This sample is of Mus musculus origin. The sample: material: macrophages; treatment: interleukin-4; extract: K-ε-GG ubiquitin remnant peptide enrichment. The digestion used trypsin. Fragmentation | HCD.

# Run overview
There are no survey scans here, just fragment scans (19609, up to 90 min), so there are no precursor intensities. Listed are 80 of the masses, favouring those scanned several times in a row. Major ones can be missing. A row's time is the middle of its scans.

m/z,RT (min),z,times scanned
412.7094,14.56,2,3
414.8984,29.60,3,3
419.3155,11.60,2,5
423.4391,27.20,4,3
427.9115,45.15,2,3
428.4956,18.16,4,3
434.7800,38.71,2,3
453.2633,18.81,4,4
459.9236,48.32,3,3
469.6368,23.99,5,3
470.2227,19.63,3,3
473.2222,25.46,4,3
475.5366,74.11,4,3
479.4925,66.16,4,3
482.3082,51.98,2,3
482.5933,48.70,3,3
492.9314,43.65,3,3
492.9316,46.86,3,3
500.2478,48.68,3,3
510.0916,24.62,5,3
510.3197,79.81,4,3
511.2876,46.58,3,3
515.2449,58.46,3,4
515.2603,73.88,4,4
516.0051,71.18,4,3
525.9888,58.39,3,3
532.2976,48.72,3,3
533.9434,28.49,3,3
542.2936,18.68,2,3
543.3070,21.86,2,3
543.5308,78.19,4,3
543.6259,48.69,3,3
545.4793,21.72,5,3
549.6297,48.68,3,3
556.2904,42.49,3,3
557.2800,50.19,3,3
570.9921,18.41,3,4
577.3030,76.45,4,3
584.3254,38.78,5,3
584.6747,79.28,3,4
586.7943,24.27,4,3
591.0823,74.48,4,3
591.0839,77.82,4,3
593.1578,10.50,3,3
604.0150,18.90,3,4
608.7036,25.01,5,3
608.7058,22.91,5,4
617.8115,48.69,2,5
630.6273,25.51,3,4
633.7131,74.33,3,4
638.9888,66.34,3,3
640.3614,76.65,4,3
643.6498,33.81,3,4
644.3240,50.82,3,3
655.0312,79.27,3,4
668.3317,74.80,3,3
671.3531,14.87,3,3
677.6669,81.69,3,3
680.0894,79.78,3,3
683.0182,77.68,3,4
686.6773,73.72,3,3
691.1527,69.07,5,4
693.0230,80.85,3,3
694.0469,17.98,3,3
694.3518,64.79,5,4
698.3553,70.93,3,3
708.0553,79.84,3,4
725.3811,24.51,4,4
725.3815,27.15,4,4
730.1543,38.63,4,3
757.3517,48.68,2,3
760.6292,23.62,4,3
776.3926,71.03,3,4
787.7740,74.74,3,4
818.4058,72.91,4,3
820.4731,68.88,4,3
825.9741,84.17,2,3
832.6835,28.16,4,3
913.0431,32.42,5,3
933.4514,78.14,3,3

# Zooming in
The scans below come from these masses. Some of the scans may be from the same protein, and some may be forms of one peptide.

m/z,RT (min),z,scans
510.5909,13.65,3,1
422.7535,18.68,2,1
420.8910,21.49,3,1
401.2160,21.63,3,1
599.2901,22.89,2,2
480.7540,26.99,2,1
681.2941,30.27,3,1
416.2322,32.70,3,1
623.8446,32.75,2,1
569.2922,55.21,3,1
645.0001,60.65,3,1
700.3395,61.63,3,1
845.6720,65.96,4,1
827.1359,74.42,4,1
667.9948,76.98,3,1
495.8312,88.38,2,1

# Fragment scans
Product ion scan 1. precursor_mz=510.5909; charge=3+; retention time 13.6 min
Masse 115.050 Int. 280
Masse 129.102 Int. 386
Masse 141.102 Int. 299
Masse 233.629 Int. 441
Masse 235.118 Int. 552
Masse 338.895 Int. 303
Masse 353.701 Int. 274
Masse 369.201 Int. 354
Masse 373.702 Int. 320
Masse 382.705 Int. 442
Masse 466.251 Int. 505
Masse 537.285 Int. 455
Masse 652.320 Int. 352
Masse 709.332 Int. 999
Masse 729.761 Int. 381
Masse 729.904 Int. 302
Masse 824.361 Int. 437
Interpretation: KK(+114.04)PHTN(+0.98)GDAPGHR (highly likely)
Protein: TBC1 domain family member 15 (Tbc1d15, Q9CXF4)
What each peak is: y3 = 369.201; y4 = 466.251; y4^2 = 233.629; y5 = 537.285; y6 = 652.320; y7 = 709.332; y8 = 824.361; b5^2 = 353.701; internal-PH = 235.118

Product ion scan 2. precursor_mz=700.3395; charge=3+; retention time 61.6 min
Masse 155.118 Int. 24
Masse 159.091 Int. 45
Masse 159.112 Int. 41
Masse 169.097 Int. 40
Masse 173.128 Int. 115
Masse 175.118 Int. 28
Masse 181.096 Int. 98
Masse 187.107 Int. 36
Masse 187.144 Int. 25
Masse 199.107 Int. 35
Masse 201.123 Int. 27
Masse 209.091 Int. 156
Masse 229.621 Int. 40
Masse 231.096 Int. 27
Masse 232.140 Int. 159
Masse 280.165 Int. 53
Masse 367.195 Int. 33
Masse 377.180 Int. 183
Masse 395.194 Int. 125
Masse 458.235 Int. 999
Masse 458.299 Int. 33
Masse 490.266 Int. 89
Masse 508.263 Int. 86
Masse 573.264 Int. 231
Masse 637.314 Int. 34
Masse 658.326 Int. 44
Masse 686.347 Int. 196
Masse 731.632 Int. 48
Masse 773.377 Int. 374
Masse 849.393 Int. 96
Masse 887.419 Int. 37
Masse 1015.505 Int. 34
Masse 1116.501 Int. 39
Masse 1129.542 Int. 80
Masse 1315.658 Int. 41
Interpretation: EPVSLEEWNK(+114.04)SLDPEGR (almost certain)
Protein: TBC1 domain family member 15 (Tbc1d15, Q9CXF4)
What each peak is: y1 = 175.118; y2 = 232.140; y3^2 = 181.096; y4 = 458.235; y4^2 = 229.621; y5 = 573.264; y6 = 686.347; y7 = 773.377; y8 = 1015.505; y8^2 = 508.263; y9 = 1129.542; y10 = 1315.658; y10^2 = 658.326; y14^2 = 887.419; b2-H2O = 209.091; b4-H2O = 395.194; b6-H2O = 637.314; a2 = 199.107; internal-VS-CO = 159.112; internal-VS-H2O = 169.097; internal-SL-CO = 173.128; internal-VS = 187.107; internal-SL = 201.123; immonium W = 159.091

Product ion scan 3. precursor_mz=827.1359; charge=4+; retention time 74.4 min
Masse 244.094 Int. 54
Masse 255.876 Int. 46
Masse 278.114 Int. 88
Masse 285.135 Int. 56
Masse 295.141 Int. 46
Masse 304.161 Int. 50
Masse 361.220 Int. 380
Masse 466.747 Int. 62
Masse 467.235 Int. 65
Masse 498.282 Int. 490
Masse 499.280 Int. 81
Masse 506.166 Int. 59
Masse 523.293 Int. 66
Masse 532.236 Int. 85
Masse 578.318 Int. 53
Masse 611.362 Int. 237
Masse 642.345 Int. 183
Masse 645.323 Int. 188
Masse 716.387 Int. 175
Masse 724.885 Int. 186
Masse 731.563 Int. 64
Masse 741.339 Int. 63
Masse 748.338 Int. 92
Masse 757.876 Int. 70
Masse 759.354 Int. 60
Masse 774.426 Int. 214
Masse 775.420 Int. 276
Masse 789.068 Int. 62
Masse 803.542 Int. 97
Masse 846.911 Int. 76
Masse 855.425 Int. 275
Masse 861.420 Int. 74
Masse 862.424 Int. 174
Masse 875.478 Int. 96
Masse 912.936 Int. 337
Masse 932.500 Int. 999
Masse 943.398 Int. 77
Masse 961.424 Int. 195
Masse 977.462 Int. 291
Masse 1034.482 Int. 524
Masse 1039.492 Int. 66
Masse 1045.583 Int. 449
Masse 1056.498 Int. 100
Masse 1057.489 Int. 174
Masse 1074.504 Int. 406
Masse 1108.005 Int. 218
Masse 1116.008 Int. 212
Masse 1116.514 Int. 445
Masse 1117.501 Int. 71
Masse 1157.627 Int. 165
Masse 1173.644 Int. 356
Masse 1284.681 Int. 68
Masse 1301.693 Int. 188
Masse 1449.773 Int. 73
Interpretation: DSSK(+114.04)LNDSLYNEDC(+57.02)TFQQLGTYIHSVR selected as M+1 (almost certain)
Protein: Anaphase-promoting complex subunit 1 (Anapc1, P53995)
What each peak is: y3 = 361.220; y4 = 498.282; y5 = 611.362; y6 = 774.426; y7 = 875.478; y8 = 932.500; y8^2 = 466.747; y9 = 1045.583; y9^2 = 523.293; y10 = 1173.644; y11 = 1301.693; y12^2 = 724.885; y13^2 = 775.420; y14^2 = 855.425; y15^2 = 912.936; y16^2 = 977.462; y17^2 = 1034.482; y18^2 = 1116.008; b4 = 532.236; b5 = 645.323; b6 = 759.354; b8 = 961.424; b9 = 1074.504; y10-H2O^2 = 578.318; y11-NH3 = 1284.681; y11-H2O^2 = 642.345; y14-NH3^2 = 846.911; b8-H2O = 943.398; b9-H2O = 1056.498; b9-NH3 = 1057.489; internal-NE = 244.094; internal-YN = 278.114; y18^2 13C = 1116.514

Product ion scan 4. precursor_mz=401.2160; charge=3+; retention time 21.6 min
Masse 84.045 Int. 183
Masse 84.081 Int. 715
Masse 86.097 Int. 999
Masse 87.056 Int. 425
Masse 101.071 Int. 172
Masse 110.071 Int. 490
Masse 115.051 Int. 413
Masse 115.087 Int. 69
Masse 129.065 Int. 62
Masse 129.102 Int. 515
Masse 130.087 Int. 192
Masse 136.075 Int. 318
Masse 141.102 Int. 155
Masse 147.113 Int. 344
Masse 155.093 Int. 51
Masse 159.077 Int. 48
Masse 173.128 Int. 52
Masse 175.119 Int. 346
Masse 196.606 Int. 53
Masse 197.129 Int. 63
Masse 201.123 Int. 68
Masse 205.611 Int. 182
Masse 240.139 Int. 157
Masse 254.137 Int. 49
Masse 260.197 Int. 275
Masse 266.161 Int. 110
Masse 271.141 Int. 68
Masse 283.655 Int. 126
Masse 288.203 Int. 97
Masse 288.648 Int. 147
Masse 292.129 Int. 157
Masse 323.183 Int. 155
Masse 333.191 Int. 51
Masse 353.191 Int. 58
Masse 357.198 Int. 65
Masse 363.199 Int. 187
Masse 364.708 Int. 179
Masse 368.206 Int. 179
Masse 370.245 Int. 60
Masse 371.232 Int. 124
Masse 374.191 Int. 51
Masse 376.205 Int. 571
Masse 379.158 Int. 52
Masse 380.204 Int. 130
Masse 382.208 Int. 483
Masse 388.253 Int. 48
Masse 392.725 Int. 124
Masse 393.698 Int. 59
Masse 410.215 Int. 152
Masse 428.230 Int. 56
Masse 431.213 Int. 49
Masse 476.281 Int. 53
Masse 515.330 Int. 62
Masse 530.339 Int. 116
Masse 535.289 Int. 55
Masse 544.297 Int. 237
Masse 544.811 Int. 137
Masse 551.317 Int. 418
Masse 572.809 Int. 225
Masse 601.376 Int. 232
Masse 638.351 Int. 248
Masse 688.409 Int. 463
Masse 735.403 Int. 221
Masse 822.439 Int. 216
Interpretation: HK(+114.04)SPSYQIK (almost certain)
Protein: Anaphase-promoting complex subunit 1 (Anapc1, P53995)
What each peak is: y1 = 147.113; y2 = 260.197; y3 = 388.253; y4 = 551.317; y5 = 638.351; y6 = 735.403; y6^2 = 368.206; y7 = 822.439; b2 = 380.204; y1-H2O = 129.102; y1-NH3 = 130.087; y3-H2O = 370.245; y3-NH3 = 371.232; immonium Q-NH3 = 84.045; immonium K-NH3 = 84.081; immonium L/I = 86.097; immonium Q = 101.071; immonium H = 110.071; immonium Y = 136.075

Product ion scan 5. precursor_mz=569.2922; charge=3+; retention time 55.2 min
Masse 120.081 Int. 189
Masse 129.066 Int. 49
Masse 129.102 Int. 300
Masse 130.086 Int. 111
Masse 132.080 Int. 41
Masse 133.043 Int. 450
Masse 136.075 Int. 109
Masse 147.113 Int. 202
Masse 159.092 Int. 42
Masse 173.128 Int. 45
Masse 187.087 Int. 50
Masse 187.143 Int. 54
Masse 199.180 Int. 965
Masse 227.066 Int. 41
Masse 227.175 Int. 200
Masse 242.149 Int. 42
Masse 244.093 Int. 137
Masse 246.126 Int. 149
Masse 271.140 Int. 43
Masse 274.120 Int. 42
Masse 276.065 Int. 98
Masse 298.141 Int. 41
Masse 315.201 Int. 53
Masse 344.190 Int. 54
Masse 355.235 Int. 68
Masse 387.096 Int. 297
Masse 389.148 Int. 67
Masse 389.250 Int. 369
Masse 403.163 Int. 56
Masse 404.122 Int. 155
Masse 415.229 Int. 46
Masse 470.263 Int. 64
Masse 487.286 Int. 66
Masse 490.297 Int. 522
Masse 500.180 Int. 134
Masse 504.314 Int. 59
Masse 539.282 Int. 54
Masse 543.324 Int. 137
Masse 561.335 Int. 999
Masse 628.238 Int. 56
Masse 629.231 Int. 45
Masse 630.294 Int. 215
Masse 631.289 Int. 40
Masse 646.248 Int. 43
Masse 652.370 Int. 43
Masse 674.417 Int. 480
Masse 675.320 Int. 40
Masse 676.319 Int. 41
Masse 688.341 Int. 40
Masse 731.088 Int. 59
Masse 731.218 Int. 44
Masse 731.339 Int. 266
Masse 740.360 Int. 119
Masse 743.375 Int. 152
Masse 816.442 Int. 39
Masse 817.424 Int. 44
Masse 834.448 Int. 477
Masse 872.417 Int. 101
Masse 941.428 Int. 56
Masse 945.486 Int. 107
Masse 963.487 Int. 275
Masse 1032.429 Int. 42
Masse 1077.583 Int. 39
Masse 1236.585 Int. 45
Interpretation: LIQDC(+57.02)LEC(+57.02)LATK(+114.04)K (almost certain)
Protein: Tripartite motif-containing protein 14 (Trim14, Q8BVW3)
What each peak is: y1 = 147.113; y2 = 389.250; y3 = 490.297; y4 = 561.335; y5 = 674.417; y6 = 834.448; y7 = 963.487; y10^2 = 676.319; b2 = 227.175; b3 = 355.235; b4 = 470.263; b5 = 630.294; b6 = 743.375; b7 = 872.417; y1-H2O = 129.102; y1-NH3 = 130.086; y4-H2O = 543.324; y6-H2O = 816.442; y6-NH3 = 817.424; y7-H2O = 945.486; y11-H2O^2 = 731.339; a2 = 199.180; internal-IQ = 242.149; internal-QD = 244.093; internal-C(+57.02)L-CO = 246.126; internal-C(+57.02)L = 274.120; internal-DC(+57.02) = 276.065; internal-TK(+114.04) = 344.190; internal-DC(+57.02)L = 389.148; internal-C(+57.02)LE = 403.163; internal-QDC(+57.02) = 404.122; internal-ATK(+114.04) = 415.229; immonium C(cam) = 133.043

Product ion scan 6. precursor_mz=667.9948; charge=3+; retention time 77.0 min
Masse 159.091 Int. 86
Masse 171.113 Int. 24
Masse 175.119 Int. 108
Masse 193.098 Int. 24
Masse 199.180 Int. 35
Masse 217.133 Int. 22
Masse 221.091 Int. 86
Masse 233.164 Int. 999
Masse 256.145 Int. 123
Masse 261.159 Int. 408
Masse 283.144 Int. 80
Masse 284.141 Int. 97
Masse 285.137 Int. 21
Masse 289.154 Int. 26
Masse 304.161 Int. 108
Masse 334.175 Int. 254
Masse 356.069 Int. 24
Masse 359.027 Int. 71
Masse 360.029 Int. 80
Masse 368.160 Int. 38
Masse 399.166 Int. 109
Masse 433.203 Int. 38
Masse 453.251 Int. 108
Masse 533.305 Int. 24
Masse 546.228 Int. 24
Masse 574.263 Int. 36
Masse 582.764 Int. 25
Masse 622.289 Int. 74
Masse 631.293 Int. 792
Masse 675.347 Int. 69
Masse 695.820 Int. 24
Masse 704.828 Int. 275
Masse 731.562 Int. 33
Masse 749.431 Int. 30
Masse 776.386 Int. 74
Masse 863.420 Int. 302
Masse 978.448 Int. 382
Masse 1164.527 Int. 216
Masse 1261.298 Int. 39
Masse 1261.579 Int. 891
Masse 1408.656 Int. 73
Interpretation: FLLGYFPWDSTK(+114.04)EER (almost certain)
Protein: TBC1 domain family member 15 (Tbc1d15, Q9CXF4)
What each peak is: y1 = 175.119; y2 = 304.161; y3 = 433.203; y4 = 675.347; y5 = 776.386; y6 = 863.420; y7 = 978.448; y8 = 1164.527; y8^2 = 582.764; y9 = 1261.579; y9^2 = 631.293; y10 = 1408.656; y10^2 = 704.828; b2 = 261.159; y9-H2O^2 = 622.289; y10-H2O^2 = 695.820; a2 = 233.164; internal-LG = 171.113; internal-GY-CO = 193.098; internal-GY = 221.091; internal-PW-CO = 256.145; internal-PW = 284.141; internal-LGY = 334.175; internal-GYF = 368.160; internal-PWD = 399.166; immonium W = 159.091

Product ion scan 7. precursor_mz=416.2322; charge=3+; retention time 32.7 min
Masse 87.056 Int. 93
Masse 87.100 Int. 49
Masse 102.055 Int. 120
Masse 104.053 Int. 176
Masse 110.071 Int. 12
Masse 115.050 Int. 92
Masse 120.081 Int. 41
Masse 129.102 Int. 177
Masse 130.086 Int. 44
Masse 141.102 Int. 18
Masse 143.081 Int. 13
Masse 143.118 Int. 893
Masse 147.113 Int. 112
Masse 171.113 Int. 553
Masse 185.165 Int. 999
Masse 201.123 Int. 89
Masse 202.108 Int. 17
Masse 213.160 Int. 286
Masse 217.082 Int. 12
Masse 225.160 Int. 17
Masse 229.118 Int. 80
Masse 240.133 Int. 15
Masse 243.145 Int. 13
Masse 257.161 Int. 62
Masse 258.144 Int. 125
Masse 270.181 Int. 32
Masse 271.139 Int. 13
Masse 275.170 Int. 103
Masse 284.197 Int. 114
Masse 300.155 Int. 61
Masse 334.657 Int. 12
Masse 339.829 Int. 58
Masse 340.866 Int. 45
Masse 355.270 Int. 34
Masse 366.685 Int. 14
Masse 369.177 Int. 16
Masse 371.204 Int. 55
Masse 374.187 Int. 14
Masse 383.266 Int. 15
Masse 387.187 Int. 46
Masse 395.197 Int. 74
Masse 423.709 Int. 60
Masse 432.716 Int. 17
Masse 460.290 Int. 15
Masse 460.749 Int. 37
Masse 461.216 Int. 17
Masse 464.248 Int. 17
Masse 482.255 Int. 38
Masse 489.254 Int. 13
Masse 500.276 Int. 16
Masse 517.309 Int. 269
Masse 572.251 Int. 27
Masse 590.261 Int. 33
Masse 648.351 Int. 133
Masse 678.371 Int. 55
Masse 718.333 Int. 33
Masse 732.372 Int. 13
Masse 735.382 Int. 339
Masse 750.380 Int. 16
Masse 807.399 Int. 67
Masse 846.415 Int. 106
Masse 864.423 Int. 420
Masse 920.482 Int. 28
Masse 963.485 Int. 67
Interpretation: LVAVESMK(+114.04)QK (almost certain)
Protein: TBC1 domain family member 15 (Tbc1d15, Q9CXF4)
What each peak is: y1 = 147.113; y2 = 275.170; y3 = 517.309; y4 = 648.351; y5 = 735.382; y6 = 864.423; y6^2 = 432.716; y7 = 963.485; y7^2 = 482.255; b2 = 213.160; b3 = 284.197; b4 = 383.266; y1-H2O = 129.102; y1-NH3 = 130.086; y2-H2O = 257.161; y2-NH3 = 258.144; y6-H2O = 846.415; y6-H2O^2 = 423.709; a2 = 185.165; a4 = 355.270; internal-VA-CO = 143.118; internal-VA = 171.113; internal-VE-CO = 201.123; internal-ES = 217.082; internal-VE = 229.118; internal-VAV = 270.181; internal-AVE = 300.155; internal-K(+114.04)Q = 371.204; internal-MK(+114.04) = 374.187; internal-AVES = 387.187; internal-SMK(+114.04) = 461.216; internal-ESMK(+114.04) = 590.261; immonium E = 102.055; immonium M = 104.053

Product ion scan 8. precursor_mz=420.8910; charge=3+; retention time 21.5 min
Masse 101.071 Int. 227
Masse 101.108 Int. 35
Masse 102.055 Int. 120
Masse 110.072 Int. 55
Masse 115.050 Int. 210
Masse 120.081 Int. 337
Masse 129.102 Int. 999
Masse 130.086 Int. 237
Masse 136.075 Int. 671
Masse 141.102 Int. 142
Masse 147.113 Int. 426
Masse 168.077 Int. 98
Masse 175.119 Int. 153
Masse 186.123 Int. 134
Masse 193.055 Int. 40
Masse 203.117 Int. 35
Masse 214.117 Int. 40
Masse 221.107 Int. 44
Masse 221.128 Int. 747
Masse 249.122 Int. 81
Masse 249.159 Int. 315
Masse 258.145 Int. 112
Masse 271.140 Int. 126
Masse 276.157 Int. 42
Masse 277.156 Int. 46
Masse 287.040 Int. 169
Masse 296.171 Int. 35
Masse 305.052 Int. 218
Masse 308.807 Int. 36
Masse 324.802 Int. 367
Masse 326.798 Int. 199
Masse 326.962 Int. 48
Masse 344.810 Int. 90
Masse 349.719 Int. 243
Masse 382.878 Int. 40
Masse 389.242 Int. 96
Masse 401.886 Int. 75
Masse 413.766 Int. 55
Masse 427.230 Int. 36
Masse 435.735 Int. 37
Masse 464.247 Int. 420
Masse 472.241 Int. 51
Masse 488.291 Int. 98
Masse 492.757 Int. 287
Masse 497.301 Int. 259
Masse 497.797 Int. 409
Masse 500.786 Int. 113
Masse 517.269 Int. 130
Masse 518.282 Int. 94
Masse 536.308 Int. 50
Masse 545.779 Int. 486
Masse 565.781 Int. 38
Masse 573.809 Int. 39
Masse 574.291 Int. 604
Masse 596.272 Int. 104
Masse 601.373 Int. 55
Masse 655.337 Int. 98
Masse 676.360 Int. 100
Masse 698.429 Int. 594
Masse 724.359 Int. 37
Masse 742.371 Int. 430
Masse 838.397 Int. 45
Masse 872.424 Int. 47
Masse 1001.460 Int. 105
Interpretation: IYK(+114.04)SHELEK (almost certain)
Protein: Anaphase-promoting complex subunit 1 (Anapc1, P53995)
What each peak is: y1 = 147.113; y2 = 276.157; y3 = 389.242; y4 = 518.282; y5 = 655.337; y6 = 742.371; y7^2 = 492.757; y8^2 = 574.291; b2 = 277.156; b6 = 872.424; y1-H2O = 129.102; y1-NH3 = 130.086; y2-H2O = 258.145; y6-H2O = 724.359; y8-NH3^2 = 565.781; a2 = 249.159; immonium K = 101.108; immonium E = 102.055; immonium H = 110.072; immonium Y = 136.075

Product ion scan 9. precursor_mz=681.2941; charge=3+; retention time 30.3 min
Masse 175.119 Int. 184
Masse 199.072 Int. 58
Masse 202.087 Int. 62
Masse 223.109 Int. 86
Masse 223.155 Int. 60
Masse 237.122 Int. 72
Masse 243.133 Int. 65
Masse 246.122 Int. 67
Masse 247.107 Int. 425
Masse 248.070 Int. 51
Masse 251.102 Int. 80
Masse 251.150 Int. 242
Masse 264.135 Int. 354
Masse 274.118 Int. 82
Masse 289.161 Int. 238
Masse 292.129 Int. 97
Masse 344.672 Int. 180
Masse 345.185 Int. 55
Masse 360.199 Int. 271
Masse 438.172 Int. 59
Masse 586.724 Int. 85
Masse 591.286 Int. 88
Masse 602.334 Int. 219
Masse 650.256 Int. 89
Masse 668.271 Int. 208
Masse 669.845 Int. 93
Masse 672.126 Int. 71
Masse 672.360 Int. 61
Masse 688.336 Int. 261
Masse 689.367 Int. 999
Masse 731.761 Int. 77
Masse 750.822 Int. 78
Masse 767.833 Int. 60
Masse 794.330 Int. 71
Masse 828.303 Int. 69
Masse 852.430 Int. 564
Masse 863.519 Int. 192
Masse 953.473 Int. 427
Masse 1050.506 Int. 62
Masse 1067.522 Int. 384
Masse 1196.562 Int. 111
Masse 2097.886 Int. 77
Interpretation: QYYSGSC(+57.02)ENTYSK(+114.04)ANR (almost certain)
Protein: Laminin subunit gamma-1 (Lamc1, P02468)
What each peak is: y1 = 175.119; y2 = 289.161; y3 = 360.199; y4 = 602.334; y5 = 689.367; y5^2 = 345.185; y6 = 852.430; y7 = 953.473; y8 = 1067.522; y9 = 1196.562; y12^2 = 750.822; b2 = 292.129; b2-H2O = 274.118; b6-H2O = 668.271; b7-H2O = 828.303; a2 = 264.135; internal-YS-CO = 223.109; internal-SC(+57.02) = 248.070; internal-YS = 251.102

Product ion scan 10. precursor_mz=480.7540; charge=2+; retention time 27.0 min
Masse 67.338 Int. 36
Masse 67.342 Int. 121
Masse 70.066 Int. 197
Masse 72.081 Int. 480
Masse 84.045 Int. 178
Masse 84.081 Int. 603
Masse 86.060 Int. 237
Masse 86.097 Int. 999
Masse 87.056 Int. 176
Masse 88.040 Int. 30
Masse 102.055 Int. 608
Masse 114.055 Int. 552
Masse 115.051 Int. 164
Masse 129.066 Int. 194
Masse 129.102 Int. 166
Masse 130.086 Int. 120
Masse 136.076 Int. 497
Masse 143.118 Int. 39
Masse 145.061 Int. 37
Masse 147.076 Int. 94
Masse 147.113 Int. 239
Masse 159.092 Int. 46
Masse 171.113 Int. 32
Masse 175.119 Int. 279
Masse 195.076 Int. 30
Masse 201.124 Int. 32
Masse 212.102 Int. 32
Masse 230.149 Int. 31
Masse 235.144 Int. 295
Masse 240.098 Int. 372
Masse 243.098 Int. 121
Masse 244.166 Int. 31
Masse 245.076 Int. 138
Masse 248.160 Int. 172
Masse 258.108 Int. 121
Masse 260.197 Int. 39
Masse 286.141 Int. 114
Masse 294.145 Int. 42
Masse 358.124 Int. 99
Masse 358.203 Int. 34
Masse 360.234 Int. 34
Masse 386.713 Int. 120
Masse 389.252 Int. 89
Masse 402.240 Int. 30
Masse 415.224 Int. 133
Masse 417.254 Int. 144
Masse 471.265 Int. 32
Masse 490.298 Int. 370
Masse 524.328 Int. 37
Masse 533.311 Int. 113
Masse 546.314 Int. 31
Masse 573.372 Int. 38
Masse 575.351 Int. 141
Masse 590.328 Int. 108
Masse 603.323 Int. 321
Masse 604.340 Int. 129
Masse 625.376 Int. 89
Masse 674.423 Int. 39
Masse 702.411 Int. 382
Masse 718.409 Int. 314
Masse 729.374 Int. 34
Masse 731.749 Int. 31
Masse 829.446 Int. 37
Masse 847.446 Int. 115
Interpretation: (+42.01)-AEDIK(+114.04)TK (almost certain)
Protein: Cytochrome c oxidase subunit 6B1 (Cox6b1, P56391)
What each peak is: y1 = 147.113; y2 = 248.160; y3 = 490.298; y5 = 718.409; y6 = 847.446; b1 = 114.055; b2 = 243.098; b3 = 358.124; y1-H2O = 129.102; y1-NH3 = 130.086; y2-H2O = 230.149; y6-H2O = 829.446; y6-H2O^2 = 415.224; a1 = 86.060; immonium E-H2O = 84.045; immonium K-NH3 = 84.081; immonium L/I = 86.097; immonium D = 88.040; immonium E = 102.055

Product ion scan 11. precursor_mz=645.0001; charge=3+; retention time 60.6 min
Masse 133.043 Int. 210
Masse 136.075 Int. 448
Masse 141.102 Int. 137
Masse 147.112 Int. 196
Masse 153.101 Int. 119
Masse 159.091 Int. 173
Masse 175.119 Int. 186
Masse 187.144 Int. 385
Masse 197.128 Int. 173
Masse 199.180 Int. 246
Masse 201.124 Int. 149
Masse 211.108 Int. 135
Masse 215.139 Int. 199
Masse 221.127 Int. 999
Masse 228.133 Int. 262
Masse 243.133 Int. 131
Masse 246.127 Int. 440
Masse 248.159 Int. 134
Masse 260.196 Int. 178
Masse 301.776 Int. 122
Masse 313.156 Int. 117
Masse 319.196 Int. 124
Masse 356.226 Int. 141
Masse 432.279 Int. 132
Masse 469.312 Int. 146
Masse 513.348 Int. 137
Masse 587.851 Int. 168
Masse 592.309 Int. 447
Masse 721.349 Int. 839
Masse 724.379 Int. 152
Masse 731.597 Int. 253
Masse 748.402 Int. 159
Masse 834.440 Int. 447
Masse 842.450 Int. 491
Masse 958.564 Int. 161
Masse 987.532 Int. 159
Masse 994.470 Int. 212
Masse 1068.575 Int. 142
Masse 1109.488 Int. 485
Interpretation: VQK(+114.04)LIQDC(+57.02)LEC(+57.02)LATK (almost certain)
Protein: Tripartite motif-containing protein 14 (Trim14, Q8BVW3)
What each peak is: y1 = 147.112; y2 = 248.159; y3 = 319.196; y4 = 432.279; y5 = 592.309; y6 = 721.349; y7 = 834.440; y8 = 994.470; y9 = 1109.488; b2 = 228.133; b2-NH3 = 211.108; internal-K(+114.04)LI = 469.312; immonium C(cam) = 133.043

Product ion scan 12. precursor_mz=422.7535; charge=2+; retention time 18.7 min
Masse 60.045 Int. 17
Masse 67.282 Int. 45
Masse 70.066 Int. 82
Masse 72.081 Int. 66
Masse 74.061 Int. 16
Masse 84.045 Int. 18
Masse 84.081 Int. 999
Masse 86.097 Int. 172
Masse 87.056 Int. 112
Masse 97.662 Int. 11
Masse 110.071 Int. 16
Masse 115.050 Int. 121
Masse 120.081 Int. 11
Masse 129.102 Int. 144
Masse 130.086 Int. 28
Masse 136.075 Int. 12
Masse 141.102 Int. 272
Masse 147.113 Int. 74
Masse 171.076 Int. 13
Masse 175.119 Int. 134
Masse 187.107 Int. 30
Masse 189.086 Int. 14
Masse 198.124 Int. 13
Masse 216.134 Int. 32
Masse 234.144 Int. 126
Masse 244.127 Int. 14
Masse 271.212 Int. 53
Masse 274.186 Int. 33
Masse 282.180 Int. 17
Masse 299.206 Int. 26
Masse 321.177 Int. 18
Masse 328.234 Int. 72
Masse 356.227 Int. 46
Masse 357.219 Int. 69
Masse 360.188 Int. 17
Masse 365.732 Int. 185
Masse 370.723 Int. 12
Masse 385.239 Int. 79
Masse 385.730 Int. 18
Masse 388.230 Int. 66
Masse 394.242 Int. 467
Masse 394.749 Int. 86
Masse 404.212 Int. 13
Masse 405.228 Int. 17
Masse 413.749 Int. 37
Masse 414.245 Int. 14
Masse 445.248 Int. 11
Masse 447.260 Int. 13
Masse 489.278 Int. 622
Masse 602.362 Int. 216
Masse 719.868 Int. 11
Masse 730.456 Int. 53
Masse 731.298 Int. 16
Interpretation: K(+114.04)LTGGVR (highly likely)
Protein: UPF0688 protein C1orf174 homolog (Q80WR5)
What each peak is: y1 = 175.119; y2 = 274.186; y4 = 388.230; y5 = 489.278; y6 = 602.362; b2 = 356.227; a2 = 328.234; prec-H2O^2 = 413.749; immonium V = 72.081; immonium T = 74.061; immonium L/I = 86.097

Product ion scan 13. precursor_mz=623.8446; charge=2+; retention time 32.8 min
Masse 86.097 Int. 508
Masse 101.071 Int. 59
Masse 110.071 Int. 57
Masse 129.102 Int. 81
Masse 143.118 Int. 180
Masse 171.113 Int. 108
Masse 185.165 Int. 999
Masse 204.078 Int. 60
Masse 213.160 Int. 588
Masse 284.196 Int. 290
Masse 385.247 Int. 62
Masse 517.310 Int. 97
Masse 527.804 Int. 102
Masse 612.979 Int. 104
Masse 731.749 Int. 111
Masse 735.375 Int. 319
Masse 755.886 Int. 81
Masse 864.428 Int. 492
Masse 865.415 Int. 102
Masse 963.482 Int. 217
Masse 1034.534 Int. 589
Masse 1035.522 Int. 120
The same neutral mass as scan 7, in a different charge state and at about the same time. Recurring here: scan 7's b2, b3, y3, y5, y6 and y7.
Interpretation: LVAVESMK(+114.04)QK (highly likely)
Protein: TBC1 domain family member 15 (Tbc1d15, Q9CXF4)
What each peak is: y3 = 517.310; y5 = 735.375; y6 = 864.428; y7 = 963.482; y8 = 1034.534; b2 = 213.160; b3 = 284.196; y1-H2O = 129.102; a2 = 185.165; internal-VA-CO = 143.118; internal-VA = 171.113; immonium L/I = 86.097; immonium Q = 101.071

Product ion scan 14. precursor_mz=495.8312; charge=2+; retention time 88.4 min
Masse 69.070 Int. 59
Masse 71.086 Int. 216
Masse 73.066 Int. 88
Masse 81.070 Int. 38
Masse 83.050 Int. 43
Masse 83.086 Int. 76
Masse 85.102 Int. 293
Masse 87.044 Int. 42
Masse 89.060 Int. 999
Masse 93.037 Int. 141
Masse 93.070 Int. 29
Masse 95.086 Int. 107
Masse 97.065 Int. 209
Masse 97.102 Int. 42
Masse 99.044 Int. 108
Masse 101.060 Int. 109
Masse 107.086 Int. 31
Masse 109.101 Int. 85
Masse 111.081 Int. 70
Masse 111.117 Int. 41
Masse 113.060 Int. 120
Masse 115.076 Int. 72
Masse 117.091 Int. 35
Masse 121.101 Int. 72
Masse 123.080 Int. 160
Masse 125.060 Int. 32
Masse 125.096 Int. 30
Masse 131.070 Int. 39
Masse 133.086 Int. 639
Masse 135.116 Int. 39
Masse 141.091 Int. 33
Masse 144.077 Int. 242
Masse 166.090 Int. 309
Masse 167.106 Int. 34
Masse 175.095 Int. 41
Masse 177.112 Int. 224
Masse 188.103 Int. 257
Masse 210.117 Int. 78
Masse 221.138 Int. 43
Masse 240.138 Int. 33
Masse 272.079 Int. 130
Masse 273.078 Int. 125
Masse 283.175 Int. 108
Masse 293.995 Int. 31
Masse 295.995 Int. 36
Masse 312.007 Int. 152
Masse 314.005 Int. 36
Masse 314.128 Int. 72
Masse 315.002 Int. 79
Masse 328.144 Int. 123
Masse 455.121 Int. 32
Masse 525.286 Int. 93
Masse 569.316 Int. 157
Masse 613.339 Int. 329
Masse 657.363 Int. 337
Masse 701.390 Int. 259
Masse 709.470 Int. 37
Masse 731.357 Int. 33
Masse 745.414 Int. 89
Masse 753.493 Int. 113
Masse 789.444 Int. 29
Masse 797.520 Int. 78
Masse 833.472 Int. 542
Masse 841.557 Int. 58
Interpretation: unassigned

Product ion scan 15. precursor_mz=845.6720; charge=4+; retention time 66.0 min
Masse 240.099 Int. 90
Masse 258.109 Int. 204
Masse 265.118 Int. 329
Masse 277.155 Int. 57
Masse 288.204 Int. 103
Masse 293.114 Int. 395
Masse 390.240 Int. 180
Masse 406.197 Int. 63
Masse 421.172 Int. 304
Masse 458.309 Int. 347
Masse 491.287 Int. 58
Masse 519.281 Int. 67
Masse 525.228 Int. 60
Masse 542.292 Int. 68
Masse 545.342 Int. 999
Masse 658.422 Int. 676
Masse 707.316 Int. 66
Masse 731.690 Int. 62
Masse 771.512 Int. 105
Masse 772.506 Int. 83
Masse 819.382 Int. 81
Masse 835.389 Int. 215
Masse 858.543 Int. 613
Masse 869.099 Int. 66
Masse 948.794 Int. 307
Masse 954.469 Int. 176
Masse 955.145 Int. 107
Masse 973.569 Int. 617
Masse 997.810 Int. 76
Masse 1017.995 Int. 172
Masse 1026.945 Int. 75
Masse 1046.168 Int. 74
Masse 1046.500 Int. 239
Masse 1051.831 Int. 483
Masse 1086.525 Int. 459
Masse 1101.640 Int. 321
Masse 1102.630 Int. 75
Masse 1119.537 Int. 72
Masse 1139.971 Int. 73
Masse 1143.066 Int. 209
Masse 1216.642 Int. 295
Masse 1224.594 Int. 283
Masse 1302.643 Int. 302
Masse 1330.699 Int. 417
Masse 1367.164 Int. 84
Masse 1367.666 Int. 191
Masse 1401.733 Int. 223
Interpretation: IIYEQEGVYIHSSC(+57.02)GK(+114.04)ANDQDSLISGILR (almost certain)
Protein: TBC1 domain family member 15 (Tbc1d15, Q9CXF4)
What each peak is: y2 = 288.204; y4 = 458.309; y5 = 545.342; y6 = 658.422; y7 = 771.512; y8 = 858.543; y9 = 973.569; y10 = 1101.640; y11 = 1216.642; y12 = 1330.699; y13 = 1401.733; y18^2 = 1017.995; y19^2 = 1086.525; y20^2 = 1143.066; y21^2 = 1224.594; y23^2 = 1302.643; y24^2 = 1367.164; y25^3 = 954.469; y27^3 = 1051.831; b3 = 390.240; b4 = 519.281; a4 = 491.287; internal-EQ-H2O = 240.099; internal-EQ = 258.109; internal-YE-CO = 265.118; internal-IY = 277.155; internal-YE = 293.114; internal-IYE = 406.197; internal-YEQ = 421.172; y24^2 13C = 1367.666

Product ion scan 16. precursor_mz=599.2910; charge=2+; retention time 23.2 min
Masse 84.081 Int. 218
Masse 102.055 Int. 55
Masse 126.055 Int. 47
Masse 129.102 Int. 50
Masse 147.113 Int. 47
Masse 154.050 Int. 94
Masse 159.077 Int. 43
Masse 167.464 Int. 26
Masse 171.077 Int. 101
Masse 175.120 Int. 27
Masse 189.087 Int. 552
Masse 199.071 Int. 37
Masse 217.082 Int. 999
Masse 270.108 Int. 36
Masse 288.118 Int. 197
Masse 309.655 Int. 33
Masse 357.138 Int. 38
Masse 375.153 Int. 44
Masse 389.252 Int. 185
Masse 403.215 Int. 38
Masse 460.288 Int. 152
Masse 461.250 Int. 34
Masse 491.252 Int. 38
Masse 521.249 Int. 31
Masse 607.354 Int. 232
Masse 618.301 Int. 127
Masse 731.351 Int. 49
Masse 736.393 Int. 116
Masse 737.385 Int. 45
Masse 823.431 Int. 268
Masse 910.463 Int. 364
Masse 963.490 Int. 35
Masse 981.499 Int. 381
Interpretation: SEASSEFAK(+114.04)K (almost certain)
Protein: Pre-mRNA-splicing factor ATP-dependent RNA helicase PRP16 (Dhx38, Q80X98)
What each peak is: y1 = 147.113; y2 = 389.252; y3 = 460.288; y4 = 607.354; y5 = 736.393; y6 = 823.431; y7 = 910.463; y8 = 981.499; y8^2 = 491.252; b2 = 217.082; b3 = 288.118; b4 = 375.153; y1-H2O = 129.102; y6-H2O^2 = 403.215; y8-H2O = 963.490; b2-H2O = 199.071; b3-H2O = 270.108; b4-H2O = 357.138; a2 = 189.087; internal-AS = 159.077; internal-FAK(+114.04) = 461.250; immonium K-NH3 = 84.081; immonium E = 102.055

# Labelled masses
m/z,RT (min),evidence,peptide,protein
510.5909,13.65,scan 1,KK(+114.04)PHTN(+0.98)GDAPGHR,Tbc1d15
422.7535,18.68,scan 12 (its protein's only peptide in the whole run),K(+114.04)LTGGVR,UPF0688 protein C1orf174 homolog (Q80WR5) (rests on one peptide)
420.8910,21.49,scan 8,IYK(+114.04)SHELEK,Anapc1
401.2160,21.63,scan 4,HK(+114.04)SPSYQIK,Anapc1
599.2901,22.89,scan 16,SEASSEFAK(+114.04)K,Dhx38
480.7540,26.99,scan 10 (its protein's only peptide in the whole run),(+42.01)-AEDIK(+114.04)TK,Cox6b1 (rests on one peptide)
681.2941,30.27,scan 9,QYYSGSC(+57.02)ENTYSK(+114.04)ANR,Lamc1
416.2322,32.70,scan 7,LVAVESMK(+114.04)QK,Tbc1d15
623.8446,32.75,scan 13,LVAVESMK(+114.04)QK,Tbc1d15
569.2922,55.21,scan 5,LIQDC(+57.02)LEC(+57.02)LATK(+114.04)K,Trim14
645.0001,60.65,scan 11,VQK(+114.04)LIQDC(+57.02)LEC(+57.02)LATK,Trim14
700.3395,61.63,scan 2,EPVSLEEWNK(+114.04)SLDPEGR,Tbc1d15
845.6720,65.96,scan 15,IIYEQEGVYIHSSC(+57.02)GK(+114.04)ANDQDSLISGILR,Tbc1d15
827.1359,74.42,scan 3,DSSK(+114.04)LNDSLYNEDC(+57.02)TFQQLGTYIHSVR selected as M+1,Anapc1
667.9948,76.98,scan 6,FLLGYFPWDSTK(+114.04)EER,Tbc1d15
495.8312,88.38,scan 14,unlabelled,-

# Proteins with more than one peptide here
- Scans 1, 2, 6, 7, 13 and 15: 5 peptides of TBC1 domain family member 15 (Tbc1d15, Q9CXF4). These scans cover residues 11-39, 108-120, 298-324 and 341-355 of its 671 residues.
- Scans 3, 4 and 8: 3 peptides of Anaphase-promoting complex subunit 1 (Anapc1, P53995). These scans cover residues 141-149, 562-588 and 1345-1353 of its 1944 residues.
- Scans 5 and 11: 2 peptides of Tripartite motif-containing protein 14 (Trim14, Q8BVW3). These scans cover residues 66-81 of its 440 residues.